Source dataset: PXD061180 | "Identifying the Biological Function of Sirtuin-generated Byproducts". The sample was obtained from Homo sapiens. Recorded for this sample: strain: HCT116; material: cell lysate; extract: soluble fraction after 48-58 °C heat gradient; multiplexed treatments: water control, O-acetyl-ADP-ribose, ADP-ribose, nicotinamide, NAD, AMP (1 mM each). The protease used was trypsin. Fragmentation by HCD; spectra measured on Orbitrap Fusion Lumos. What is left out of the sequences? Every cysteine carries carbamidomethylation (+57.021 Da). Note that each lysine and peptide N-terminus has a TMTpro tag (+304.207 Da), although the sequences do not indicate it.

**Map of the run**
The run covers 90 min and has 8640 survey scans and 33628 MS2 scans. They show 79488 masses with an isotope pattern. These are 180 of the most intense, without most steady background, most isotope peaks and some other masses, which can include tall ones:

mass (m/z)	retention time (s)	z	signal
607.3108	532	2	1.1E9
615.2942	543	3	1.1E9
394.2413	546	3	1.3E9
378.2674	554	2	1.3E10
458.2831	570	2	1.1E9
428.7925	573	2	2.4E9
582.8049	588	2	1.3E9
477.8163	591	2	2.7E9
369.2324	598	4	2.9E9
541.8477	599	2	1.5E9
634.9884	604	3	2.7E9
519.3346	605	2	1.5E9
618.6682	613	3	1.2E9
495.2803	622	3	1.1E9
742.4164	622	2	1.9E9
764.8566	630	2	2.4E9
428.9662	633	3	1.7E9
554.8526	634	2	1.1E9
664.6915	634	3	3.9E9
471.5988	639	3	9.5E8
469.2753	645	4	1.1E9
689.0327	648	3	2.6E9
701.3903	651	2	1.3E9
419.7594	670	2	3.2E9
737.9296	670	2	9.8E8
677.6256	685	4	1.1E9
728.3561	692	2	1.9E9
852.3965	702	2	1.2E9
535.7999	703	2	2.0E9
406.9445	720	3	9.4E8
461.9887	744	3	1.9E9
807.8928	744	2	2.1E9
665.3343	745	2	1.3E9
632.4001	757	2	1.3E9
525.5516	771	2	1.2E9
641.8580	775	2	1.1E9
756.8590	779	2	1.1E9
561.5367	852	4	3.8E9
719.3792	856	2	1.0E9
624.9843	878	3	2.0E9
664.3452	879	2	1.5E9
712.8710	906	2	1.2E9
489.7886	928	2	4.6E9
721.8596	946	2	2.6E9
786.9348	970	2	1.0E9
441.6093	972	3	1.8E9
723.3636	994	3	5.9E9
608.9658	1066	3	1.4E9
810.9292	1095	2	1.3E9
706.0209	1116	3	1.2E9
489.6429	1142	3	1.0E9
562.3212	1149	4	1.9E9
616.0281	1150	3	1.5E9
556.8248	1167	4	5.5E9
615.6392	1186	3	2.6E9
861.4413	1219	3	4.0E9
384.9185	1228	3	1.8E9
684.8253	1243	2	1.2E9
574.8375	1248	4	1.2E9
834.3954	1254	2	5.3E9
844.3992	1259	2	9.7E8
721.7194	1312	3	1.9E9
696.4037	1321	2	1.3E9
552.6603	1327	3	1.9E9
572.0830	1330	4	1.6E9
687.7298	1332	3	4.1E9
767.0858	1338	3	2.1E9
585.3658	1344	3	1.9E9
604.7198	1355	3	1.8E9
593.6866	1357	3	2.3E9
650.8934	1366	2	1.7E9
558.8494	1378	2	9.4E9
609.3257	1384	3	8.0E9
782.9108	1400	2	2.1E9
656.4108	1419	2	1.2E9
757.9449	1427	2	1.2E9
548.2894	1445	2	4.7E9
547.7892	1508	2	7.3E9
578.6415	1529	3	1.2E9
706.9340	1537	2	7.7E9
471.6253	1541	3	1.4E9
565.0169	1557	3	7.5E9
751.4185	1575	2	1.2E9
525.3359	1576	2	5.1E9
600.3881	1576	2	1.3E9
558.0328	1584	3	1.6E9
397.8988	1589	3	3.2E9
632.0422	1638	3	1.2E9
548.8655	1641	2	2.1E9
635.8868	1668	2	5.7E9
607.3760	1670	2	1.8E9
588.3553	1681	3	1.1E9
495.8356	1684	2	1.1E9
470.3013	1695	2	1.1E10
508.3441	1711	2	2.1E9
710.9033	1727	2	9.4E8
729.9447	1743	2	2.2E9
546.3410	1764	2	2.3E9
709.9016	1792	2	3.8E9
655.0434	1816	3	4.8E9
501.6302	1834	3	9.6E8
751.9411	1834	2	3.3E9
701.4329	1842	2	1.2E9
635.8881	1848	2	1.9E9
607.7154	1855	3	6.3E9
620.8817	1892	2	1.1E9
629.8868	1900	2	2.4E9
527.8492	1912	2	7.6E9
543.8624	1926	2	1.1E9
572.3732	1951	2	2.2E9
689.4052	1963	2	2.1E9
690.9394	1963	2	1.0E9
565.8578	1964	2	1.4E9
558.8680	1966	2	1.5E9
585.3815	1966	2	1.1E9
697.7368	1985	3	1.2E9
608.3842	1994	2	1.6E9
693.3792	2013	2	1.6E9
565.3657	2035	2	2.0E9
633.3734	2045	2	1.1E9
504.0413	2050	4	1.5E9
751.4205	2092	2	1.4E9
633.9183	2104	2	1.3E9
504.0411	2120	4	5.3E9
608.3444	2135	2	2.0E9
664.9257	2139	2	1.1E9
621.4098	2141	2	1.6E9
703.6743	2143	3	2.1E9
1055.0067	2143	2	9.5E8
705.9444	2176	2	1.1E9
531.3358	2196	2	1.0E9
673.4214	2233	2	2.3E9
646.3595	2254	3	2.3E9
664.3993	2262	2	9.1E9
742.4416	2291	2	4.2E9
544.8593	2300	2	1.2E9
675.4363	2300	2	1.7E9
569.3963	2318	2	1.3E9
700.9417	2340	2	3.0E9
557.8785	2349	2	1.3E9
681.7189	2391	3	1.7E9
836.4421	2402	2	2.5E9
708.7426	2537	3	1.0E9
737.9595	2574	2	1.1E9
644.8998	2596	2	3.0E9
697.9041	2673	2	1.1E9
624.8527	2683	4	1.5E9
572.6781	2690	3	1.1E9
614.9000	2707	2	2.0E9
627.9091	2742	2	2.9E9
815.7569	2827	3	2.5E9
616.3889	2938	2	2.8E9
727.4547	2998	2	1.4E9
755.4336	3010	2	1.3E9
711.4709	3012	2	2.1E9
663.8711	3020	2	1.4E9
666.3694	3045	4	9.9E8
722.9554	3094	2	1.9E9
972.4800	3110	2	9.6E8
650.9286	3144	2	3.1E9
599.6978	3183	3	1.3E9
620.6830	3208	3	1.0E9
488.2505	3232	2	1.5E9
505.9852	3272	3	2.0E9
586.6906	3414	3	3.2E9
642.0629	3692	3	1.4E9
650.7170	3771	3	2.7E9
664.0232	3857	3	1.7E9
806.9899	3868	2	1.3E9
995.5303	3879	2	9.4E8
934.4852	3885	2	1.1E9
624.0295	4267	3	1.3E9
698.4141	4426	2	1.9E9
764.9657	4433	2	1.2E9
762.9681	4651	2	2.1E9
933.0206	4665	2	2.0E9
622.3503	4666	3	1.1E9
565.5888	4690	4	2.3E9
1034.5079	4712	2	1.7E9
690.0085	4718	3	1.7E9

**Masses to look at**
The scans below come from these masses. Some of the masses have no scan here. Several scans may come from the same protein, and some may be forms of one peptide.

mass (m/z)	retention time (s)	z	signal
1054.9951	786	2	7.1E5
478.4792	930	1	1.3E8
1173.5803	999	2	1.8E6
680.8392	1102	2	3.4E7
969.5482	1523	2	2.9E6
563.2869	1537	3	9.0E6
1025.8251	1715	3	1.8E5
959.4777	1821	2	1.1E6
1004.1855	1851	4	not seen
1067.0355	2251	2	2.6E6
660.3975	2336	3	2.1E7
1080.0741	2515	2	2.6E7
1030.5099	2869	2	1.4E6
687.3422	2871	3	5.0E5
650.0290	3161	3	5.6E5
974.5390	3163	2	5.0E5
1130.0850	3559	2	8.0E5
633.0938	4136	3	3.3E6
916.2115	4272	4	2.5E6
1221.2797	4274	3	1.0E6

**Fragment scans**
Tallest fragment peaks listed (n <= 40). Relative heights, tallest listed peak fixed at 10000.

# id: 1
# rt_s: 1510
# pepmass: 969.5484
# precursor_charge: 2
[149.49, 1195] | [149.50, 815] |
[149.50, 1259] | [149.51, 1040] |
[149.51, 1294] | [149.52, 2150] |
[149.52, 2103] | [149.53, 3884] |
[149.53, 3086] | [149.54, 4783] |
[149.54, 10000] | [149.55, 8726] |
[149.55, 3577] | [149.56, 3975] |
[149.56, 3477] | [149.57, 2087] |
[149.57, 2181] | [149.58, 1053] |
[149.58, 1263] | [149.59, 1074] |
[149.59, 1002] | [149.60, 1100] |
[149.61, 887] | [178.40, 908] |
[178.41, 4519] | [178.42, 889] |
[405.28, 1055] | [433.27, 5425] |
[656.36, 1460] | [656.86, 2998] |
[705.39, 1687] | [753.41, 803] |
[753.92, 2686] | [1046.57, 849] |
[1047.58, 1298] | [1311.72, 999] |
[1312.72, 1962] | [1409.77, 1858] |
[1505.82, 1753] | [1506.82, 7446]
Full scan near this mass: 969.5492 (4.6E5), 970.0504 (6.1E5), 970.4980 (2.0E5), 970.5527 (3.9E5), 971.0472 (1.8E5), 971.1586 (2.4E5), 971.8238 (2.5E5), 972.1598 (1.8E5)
Proposed sequence: QPPPPAPPALQPPNGR
Assignment confidence: uncertain, 60%
From: Zinc finger and BTB domain-containing protein 10 (ZBTB10, Q96DT7), if the peptide is right
Peaks accounted for: a1 at 405.28; b1 at 433.27; y13^2 at 656.36; y15^2 at 753.41; y10 at 1046.57; y13 at 1311.72; y15 at 1505.82

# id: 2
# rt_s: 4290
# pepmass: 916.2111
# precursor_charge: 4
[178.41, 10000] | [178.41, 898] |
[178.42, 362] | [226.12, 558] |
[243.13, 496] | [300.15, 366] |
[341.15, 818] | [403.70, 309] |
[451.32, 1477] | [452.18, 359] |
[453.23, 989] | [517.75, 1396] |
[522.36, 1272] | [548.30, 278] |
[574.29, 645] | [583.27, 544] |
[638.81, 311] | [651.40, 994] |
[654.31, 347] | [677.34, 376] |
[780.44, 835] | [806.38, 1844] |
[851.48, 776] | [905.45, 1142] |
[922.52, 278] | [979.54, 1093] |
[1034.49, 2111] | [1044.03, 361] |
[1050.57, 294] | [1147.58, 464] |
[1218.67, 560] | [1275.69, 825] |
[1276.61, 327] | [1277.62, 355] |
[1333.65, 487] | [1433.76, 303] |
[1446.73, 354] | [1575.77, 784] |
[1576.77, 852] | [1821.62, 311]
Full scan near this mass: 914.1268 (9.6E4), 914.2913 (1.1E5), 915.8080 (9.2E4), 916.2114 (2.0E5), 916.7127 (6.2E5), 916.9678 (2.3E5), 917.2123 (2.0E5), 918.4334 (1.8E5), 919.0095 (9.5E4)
Proposed sequence: GADEEVELEGLEPQDLEASAGPAAGAAEEAK
Assignment confidence: secure, 99%
From: Zinc finger and BTB domain-containing protein 10 (ZBTB10, Q96DT7)
Peaks accounted for: int. PQ at 226.12; int. EL at 243.13; int. LEG at 300.15; int. PQD at 341.15; y1 at 451.32; y2 at 522.36; b3 at 548.30; int. PQDLE at 583.27; y3 at 651.40; int. PQDLEA at 654.31; b4 at 677.34; y4 at 780.44; b5 at 806.38; y5 at 851.48; b6 at 905.45; y6 at 922.52; y7 at 979.54; b7 at 1034.49; y19^2 at 1044.03; y8 at 1050.57; b8 at 1147.58; y10 at 1218.67; y11 at 1275.69; b9 at 1276.61; b9+i at 1277.62; b10 at 1333.65; y13 at 1433.76; b11 at 1446.73; b12 at 1575.77; b12+i at 1576.77

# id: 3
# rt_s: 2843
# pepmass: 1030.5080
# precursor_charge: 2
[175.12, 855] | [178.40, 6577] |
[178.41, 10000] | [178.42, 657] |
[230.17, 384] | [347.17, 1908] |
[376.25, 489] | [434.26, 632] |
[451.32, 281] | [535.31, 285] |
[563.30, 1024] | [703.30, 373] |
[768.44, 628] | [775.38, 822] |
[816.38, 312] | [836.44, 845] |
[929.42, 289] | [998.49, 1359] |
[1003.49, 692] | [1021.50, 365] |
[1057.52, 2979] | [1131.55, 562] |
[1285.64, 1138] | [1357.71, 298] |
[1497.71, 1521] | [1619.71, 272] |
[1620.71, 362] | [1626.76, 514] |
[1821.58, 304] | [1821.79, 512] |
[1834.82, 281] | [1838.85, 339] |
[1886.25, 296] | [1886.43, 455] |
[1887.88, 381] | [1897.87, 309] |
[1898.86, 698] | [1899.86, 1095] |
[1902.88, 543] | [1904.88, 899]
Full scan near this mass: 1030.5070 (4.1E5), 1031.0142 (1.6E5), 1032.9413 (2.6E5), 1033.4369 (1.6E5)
Proposed sequence: EEPDLDGALLSGPDGDR
Assignment confidence: secure, 99%
From: Zinc finger and BTB domain-containing protein 10 (ZBTB10, Q96DT7)
Peaks accounted for: y1 at 175.12; y3 at 347.17; b1 at 434.26; a2 at 535.31; b2 at 563.30; y7 at 703.30; b4 at 775.38; y8 at 816.38; b6 at 1003.49; prec-H2O^2 at 1021.50; y11 at 1057.52; b8 at 1131.55; y13 at 1285.64; b10 at 1357.71; y15 at 1497.71; y16 at 1626.76

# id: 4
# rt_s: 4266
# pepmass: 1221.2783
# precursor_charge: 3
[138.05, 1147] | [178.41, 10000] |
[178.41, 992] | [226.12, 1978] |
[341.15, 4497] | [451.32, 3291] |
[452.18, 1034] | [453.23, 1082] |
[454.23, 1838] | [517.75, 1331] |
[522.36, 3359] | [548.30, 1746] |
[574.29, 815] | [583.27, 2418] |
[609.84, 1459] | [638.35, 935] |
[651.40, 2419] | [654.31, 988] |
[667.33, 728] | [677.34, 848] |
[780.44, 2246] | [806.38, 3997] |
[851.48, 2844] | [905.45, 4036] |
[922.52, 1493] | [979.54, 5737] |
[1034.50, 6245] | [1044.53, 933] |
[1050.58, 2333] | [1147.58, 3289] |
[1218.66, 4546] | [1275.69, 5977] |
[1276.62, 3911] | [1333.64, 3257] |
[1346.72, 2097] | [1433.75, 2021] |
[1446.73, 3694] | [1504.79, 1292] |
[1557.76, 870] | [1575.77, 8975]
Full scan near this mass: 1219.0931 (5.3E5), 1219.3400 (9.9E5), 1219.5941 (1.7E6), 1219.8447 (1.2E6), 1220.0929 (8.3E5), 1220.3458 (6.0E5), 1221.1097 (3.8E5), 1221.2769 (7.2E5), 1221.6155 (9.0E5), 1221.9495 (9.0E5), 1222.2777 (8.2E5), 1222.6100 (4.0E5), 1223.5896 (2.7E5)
The same neutral mass as scan 2, at another charge and at about the same time. Recurring here: scan 2's y4, y5, y6, y7, y8, y10, y11 and y13.
Proposed sequence: GADEEVELEGLEPQDLEASAGPAAGAAEEAK
Assignment confidence: secure, 99%
From: Zinc finger and BTB domain-containing protein 10 (ZBTB10, Q96DT7)
Peaks accounted for: int. PQ at 226.12; int. PQD at 341.15; y1 at 451.32; int. PQDL at 454.23; y2 at 522.36; b3 at 548.30; int. PQDLE at 583.27; y10^2 at 609.84; y11^2 at 638.35; y3 at 651.40; int. PQDLEA at 654.31; b4 at 677.34; y4 at 780.44; b5 at 806.38; y5 at 851.48; b6 at 905.45; y6 at 922.52; y7 at 979.54; b7 at 1034.50; y8 at 1050.58; b8 at 1147.58; y10 at 1218.66; y11 at 1275.69; b9 at 1276.62; b10 at 1333.64; y12 at 1346.72; y13 at 1433.75; b11 at 1446.73; y14 at 1504.79; y28^2 at 1557.76; b12 at 1575.77

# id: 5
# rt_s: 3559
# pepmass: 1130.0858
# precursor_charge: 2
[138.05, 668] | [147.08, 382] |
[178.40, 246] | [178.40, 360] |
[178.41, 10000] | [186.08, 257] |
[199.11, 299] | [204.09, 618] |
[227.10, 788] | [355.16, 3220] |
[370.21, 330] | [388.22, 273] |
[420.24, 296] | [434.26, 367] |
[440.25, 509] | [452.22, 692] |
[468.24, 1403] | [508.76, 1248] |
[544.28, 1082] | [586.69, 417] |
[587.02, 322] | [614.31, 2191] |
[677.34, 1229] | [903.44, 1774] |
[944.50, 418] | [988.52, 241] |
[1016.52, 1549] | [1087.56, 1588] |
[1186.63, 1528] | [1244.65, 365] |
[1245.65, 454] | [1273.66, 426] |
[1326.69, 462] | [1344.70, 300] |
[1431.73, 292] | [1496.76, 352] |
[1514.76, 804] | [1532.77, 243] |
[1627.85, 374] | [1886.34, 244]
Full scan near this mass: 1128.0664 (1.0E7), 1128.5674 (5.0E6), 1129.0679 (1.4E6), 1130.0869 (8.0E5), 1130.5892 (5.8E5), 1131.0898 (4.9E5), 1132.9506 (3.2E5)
Proposed sequence: EENPEIAVSASTIPEQIQ
Assignment confidence: secure, 99%
From: STE20/SPS1-related proline-alanine-rich protein kinase (STK39, Q9UEW8)
Peaks accounted for: y1 at 147.08; int. PEQ at 355.16; y3-H2O at 370.21; y3 at 388.22; b1 at 434.26; int. IPEQ at 468.24; y5 at 614.31; b3 at 677.34; b5 at 903.44; a6 at 988.52; b6 at 1016.52; b7 at 1087.56; b8 at 1186.63; b9 at 1273.66; b10-H2O at 1326.69; b10 at 1344.70; b11 at 1431.73; b12-H2O at 1514.76; b12 at 1532.77; b13-H2O at 1627.85

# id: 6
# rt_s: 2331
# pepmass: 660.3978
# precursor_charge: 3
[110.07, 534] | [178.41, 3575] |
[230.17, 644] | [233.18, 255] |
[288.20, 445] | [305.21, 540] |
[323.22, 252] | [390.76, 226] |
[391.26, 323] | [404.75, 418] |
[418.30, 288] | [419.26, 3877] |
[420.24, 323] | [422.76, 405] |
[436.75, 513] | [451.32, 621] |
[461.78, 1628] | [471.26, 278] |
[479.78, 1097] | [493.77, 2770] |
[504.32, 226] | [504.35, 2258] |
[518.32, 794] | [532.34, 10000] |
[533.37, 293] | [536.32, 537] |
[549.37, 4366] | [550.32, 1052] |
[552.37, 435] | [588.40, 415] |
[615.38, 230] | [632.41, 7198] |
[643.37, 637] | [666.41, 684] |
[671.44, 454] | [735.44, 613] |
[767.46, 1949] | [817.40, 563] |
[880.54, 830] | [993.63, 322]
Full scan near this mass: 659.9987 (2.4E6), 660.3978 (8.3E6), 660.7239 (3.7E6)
Proposed sequence: ILGM[Oxidation]HNLITNTK
Assignment confidence: probable, 90%
From: Tropomodulin-3 (TMOD3, Q9NYL9)
Peaks accounted for: Imm-H at 110.07; cleaved tag at 305.21; b1 at 418.30; b5^2 at 436.75; y1 at 451.32; b6^2 at 493.77; b7^2 at 550.32; y2 at 552.37; b3 at 588.40; y3 at 666.41; b4-CH4SO at 671.44; b4 at 735.44; y4 at 767.46; y5 at 880.54; y6 at 993.63

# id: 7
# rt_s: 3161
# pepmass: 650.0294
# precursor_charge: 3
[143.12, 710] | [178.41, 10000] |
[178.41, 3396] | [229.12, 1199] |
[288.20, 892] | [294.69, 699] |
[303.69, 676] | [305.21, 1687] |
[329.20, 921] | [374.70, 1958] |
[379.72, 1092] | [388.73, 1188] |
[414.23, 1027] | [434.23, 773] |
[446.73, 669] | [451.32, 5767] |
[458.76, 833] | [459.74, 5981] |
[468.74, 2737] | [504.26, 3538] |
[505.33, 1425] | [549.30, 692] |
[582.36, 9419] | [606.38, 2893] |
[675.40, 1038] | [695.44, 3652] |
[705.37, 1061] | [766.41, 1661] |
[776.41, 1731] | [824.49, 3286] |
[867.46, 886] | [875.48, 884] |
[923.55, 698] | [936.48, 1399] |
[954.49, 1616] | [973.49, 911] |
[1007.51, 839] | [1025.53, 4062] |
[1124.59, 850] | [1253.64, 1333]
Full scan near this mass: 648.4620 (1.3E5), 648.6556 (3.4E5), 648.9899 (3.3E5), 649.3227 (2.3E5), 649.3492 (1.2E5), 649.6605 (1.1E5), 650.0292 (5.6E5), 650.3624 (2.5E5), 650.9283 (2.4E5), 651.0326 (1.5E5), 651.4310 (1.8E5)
Proposed sequence: SLTCTSAVEIMK
Assignment confidence: secure, 99%
From: Ribosomal protein S6 kinase alpha-5 (RPS6KA5, O75582)
Peaks accounted for: int. VE at 229.12; cleaved tag at 305.21; y1 at 451.32; b2 at 505.33; y2 at 582.36; b3 at 606.38; y3 at 695.44; b4 at 766.41; y4 at 824.49; b5 at 867.46; y5 at 923.55; b6-H2O at 936.48; b6 at 954.49; b7-H2O at 1007.51; b7 at 1025.53; b8 at 1124.59; b9 at 1253.64

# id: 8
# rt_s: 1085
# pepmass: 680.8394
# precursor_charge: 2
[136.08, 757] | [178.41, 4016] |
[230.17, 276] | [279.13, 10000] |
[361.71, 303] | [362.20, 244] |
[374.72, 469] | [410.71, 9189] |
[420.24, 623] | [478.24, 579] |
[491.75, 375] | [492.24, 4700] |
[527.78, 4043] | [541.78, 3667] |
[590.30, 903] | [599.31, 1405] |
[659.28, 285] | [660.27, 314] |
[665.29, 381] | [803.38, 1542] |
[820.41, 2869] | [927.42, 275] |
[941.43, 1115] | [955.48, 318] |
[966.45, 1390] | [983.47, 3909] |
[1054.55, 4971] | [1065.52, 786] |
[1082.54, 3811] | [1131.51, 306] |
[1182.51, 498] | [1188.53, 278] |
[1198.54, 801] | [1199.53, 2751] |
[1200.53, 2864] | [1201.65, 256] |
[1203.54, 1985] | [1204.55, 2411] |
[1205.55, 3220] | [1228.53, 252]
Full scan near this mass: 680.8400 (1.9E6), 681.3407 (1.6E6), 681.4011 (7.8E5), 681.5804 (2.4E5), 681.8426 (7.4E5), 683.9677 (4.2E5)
Proposed sequence: DREDYVPY
Assignment confidence: probable, 95%
From: Tropomodulin-3 (TMOD3, Q9NYL9)
Peaks accounted for: Imm-Y at 136.08; y2 at 279.13; b4^2 at 410.71; b1 at 420.24; b5^2 at 492.24; b6^2 at 541.78; b7^2 at 590.30; b4-NH3 at 803.38; b4 at 820.41; y7 at 941.43; a5 at 955.48; b5-NH3 at 966.45; b5 at 983.47; a6 at 1054.55; b6-NH3 at 1065.52; b6 at 1082.54

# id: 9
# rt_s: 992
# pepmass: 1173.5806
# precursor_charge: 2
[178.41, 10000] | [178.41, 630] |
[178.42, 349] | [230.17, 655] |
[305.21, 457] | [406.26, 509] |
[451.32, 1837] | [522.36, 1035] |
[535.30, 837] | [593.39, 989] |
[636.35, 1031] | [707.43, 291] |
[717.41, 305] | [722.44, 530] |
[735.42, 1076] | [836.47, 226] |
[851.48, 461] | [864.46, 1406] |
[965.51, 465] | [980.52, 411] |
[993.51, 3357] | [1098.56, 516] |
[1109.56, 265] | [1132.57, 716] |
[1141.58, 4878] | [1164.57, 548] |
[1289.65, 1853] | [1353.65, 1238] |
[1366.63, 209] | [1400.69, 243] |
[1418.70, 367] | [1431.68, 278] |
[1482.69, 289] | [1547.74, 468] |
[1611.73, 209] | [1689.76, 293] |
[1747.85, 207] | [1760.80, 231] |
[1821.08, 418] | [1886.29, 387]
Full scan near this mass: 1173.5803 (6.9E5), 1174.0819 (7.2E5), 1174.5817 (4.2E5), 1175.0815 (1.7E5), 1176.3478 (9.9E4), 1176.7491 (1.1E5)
Proposed sequence: TETVEEPM[Oxidation]EEEEAAK
Assignment confidence: secure, 99%
From: Endoplasmin (HSP90B1, P14625)
Peaks accounted for: cleaved tag at 305.21; b1 at 406.26; y1 at 451.32; y2 at 522.36; b2 at 535.30; y3 at 593.39; b3 at 636.35; a4 at 707.43; b4-H2O at 717.41; y4 at 722.44; b4 at 735.42; a5 at 836.47; y5 at 851.48; b5 at 864.46; a6 at 965.51; y6 at 980.52; b6 at 993.51; y7 at 1109.56; prec-CH4SO^2 at 1141.58; prec-H2O^2 at 1164.57; y9-CH4SO at 1289.65; y9 at 1353.65; b9 at 1366.63; y10-CH4SO at 1418.70; b10-CH4SO at 1431.68; y10 at 1482.69; y11-CH4SO at 1547.74; y11 at 1611.73; b12-CH4SO at 1689.76; y13-CH4SO at 1747.85; b13-CH4SO at 1760.80

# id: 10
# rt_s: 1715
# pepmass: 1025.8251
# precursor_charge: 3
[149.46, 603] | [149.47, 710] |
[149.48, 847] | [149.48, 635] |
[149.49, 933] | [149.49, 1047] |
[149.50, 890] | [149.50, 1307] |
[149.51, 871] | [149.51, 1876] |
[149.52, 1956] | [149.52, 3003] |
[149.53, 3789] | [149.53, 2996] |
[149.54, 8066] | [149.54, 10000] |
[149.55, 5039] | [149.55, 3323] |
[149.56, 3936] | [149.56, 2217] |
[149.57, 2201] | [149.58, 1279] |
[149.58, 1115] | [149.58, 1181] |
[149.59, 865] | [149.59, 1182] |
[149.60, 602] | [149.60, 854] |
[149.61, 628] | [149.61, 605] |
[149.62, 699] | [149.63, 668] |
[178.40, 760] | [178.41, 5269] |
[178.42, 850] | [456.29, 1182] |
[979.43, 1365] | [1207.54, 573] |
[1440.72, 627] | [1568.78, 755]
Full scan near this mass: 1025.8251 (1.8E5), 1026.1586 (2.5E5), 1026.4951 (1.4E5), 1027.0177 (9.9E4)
Proposed sequence: SGGDGGDEVEGSGVGAGEGETVQHFPLAR
Assignment confidence: uncertain, 60%
From: Zinc finger and BTB domain-containing protein 10 (ZBTB10, Q96DT7), if the peptide is right
Peaks accounted for: y4 at 456.29; b8 at 979.43; b10 at 1207.54; y13 at 1440.72; y15 at 1568.78

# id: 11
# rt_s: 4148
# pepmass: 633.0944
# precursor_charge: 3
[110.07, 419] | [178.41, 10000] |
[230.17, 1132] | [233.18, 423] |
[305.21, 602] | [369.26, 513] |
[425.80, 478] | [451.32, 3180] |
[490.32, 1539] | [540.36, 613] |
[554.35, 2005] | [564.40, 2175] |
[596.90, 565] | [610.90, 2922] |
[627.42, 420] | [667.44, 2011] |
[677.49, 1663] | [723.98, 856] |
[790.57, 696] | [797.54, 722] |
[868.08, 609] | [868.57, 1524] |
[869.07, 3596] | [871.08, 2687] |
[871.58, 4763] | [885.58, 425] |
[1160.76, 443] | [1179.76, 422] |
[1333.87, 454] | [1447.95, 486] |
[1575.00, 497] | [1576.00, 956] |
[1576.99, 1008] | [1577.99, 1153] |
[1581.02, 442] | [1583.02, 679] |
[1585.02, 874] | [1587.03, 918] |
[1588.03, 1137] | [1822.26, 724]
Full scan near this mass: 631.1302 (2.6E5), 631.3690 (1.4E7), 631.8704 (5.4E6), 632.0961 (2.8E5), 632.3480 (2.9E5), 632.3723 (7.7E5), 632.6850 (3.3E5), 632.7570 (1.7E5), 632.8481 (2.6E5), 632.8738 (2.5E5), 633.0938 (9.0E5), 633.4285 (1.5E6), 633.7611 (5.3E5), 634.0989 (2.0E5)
Proposed sequence: KLEQLLIK
Assignment confidence: secure, 99%
From: ZZ-type zinc finger-containing protein 3 (ZZZ3, Q8IYH5)
Peaks accounted for: cleaved tag at 305.21; b1^2 at 369.26; b2^2 at 425.80; y1 at 451.32; b3^2 at 490.32; b4^2 at 554.35; y2 at 564.40; b5^2 at 610.90; prec-NH3^3 at 627.42; b6^2 at 667.44; y3 at 677.49; b7^2 at 723.98; y4 at 790.57; y7 at 1160.76; b6 at 1333.87

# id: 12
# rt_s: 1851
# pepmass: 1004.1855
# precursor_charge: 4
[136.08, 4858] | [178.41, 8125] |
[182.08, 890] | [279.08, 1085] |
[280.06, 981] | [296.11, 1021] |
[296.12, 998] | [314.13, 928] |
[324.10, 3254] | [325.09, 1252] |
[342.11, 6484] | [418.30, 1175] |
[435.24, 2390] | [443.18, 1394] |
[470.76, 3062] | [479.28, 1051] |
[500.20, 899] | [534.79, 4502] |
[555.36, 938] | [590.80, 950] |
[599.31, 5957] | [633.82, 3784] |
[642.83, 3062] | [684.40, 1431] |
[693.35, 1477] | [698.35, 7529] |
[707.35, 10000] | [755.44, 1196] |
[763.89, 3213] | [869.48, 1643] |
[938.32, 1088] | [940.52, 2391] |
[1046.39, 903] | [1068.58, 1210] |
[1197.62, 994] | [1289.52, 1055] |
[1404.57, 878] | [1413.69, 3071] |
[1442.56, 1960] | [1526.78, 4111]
Proposed sequence: LHEANAQESEIPSEEGYCDFNSRPNENSYCY
Assignment confidence: secure, 99%
From: Zinc finger and BTB domain-containing protein 10 (ZBTB10, Q96DT7)
Peaks accounted for: Imm-Y at 136.08; y1 at 182.08; int. PSE-H2O at 296.12; int. PSE at 314.13; y2-H2O at 324.10; y2 at 342.11; b1 at 418.30; b5^2 at 435.24; int. PSEE at 443.18; b6^2 at 470.76; int. PSEEG at 500.20; b7^2 at 534.79; b2 at 555.36; b8-NH3^2 at 590.80; b8^2 at 599.31; b9-H2O^2 at 633.82; b9^2 at 642.83; b3 at 684.40; b10-H2O^2 at 698.35; b10^2 at 707.35; b4 at 755.44; b11^2 at 763.89; b5 at 869.48; b6 at 940.52; y8 at 1046.39; b7 at 1068.58; b8 at 1197.62; y10 at 1289.52; b10 at 1413.69; b11 at 1526.78

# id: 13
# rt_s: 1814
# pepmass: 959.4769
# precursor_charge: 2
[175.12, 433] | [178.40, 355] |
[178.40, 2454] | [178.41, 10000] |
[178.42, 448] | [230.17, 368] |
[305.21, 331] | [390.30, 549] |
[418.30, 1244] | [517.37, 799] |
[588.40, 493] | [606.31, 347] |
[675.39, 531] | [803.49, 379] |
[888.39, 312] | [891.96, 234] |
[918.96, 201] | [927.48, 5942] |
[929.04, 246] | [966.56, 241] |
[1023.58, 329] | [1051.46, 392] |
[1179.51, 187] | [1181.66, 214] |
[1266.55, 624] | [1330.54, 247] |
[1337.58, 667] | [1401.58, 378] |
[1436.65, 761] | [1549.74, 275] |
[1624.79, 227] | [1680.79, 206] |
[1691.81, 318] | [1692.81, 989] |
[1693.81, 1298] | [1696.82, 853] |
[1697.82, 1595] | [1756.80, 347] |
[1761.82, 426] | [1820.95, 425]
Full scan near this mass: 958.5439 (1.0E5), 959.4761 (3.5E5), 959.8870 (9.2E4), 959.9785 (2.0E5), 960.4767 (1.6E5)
Proposed sequence: LVASQYGWSGNM[Oxidation]ER
Assignment confidence: probable, 85%
Competing matches: LVASQYGW[Oxidation]SGNMER - outside chance, 5%
The doubt is over which residue is modified.
From: Endoplasmin (HSP90B1, P14625) (or a close relative)
Peaks accounted for, assuming the first: y1 at 175.12; cleaved tag at 305.21; a1 at 390.30; b1 at 418.30; b2 at 517.37; b3 at 588.40; b5 at 803.49; y8-CH4SO at 888.39; prec-CH4SO^2 at 927.48; b6 at 966.56; b7 at 1023.58; y9-CH4SO at 1051.46; y10-CH4SO at 1179.51; y11-CH4SO at 1266.55; y11 at 1330.54; y12-CH4SO at 1337.58; y12 at 1401.58; y13-CH4SO at 1436.65

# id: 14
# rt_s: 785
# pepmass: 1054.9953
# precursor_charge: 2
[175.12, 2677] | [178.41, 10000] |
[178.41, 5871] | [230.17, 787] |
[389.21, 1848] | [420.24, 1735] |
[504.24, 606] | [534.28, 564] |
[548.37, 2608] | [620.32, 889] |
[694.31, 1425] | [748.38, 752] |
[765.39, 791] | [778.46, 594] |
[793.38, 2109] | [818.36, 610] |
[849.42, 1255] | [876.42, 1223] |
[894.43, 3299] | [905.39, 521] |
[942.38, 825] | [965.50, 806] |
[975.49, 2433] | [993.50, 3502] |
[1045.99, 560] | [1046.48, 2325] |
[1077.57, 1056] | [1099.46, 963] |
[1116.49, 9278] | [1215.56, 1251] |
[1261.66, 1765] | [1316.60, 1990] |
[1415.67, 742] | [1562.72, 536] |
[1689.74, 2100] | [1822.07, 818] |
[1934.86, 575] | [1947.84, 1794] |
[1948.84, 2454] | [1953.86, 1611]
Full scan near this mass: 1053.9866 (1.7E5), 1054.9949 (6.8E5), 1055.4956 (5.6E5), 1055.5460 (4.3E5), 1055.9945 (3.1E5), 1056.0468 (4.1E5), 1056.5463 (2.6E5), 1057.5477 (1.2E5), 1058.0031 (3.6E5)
Proposed sequence: DNCVTVPNSGQEDVDR
Assignment confidence: secure, 99%
From: Cartilage oligomeric matrix protein (COMP, P49747)
Peaks accounted for: y1 at 175.12; y3 at 389.21; b1 at 420.24; y4 at 504.24; b2 at 534.28; b3 at 694.31; a4 at 765.39; b4 at 793.38; y7 at 818.36; b5-H2O at 876.42; b5 at 894.43; y8 at 905.39; a6 at 965.50; b6-H2O at 975.49; b6 at 993.50; prec-H2O^2 at 1045.99; prec-NH3^2 at 1046.48; y10-NH3 at 1099.46; y10 at 1116.49; y11 at 1215.56; y12 at 1316.60; y13 at 1415.67; y15 at 1689.74; b15 at 1934.86

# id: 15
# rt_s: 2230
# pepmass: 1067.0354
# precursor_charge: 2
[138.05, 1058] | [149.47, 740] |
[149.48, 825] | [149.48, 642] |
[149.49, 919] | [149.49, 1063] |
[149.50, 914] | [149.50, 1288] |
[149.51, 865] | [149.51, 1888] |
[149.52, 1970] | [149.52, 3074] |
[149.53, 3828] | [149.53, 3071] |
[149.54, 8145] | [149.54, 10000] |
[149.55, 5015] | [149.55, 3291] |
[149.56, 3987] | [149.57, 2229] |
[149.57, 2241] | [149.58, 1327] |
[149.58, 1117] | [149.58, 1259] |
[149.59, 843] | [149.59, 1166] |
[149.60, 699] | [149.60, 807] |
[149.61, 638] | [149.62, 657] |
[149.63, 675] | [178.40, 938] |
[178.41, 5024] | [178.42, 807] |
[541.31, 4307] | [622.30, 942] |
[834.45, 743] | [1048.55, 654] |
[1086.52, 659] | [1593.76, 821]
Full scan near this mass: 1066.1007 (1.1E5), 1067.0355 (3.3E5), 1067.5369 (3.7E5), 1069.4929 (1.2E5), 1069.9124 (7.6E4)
Proposed sequence: SDDLVVDVSNEDPATPR
Assignment confidence: probable, 90%
From: Transducin-like enhancer protein 3 (TLE3, Q04726)
Peaks accounted for: y5 at 541.31; b3 at 622.30; b5 at 834.45; b7 at 1048.55

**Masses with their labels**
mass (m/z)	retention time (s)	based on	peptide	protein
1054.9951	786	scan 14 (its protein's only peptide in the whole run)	DNCVTVPNSGQEDVDR	COMP (rests on one peptide)
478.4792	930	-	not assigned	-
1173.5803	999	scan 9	TETVEEPM[Oxidation]EEEEAAK	HSP90B1
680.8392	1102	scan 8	DREDYVPY	TMOD3
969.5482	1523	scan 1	QPPPPAPPALQPPNGR (uncertain)	ZBTB10, if the peptide is right
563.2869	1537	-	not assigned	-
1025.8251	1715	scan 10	SGGDGGDEVEGSGVGAGEGETVQHFPLAR (uncertain)	ZBTB10, if the peptide is right
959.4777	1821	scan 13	LVASQYGWSGNM[Oxidation]ER (site uncertain)	HSP90B1 (or a close relative)
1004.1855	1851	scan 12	LHEANAQESEIPSEEGYCDFNSRPNENSYCY	ZBTB10
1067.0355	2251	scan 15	SDDLVVDVSNEDPATPR	TLE3
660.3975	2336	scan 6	ILGM[Oxidation]HNLITNTK	TMOD3
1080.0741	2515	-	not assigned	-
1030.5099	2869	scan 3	EEPDLDGALLSGPDGDR	ZBTB10
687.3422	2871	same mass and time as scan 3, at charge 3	EEPDLDGALLSGPDGDR	ZBTB10
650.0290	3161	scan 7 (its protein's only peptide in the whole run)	SLTCTSAVEIMK	RPS6KA5 (rests on one peptide)
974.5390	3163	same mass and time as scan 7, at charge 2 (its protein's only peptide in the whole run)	SLTCTSAVEIMK	RPS6KA5 (rests on one peptide)
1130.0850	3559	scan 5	EENPEIAVSASTIPEQIQ	STK39
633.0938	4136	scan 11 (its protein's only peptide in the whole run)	KLEQLLIK	ZZZ3 (rests on one peptide)
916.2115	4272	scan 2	GADEEVELEGLEPQDLEASAGPAAGAAEEAK	ZBTB10
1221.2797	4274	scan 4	GADEEVELEGLEPQDLEASAGPAAGAAEEAK	ZBTB10

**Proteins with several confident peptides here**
- Scans 2, 3, 4 and 12: 3 peptides of Zinc finger and BTB domain-containing protein 10 (ZBTB10, Q96DT7). These scans cover residues 62-92, 318-348 and 618-634 of its 871 residues. Scans 1 and 10 may belong here too.
- Scans 6 and 8: 2 peptides of Tropomodulin-3 (TMOD3, Q9NYL9). These scans cover residues 82-89 and 137-148 of its 352 residues.
- Scans 9 and 13: 2 peptides of Endoplasmin (HSP90B1, P14625). These scans cover residues 286-300 and 647-660 of its 803 residues. 1 of the peptides could also come from a close relative.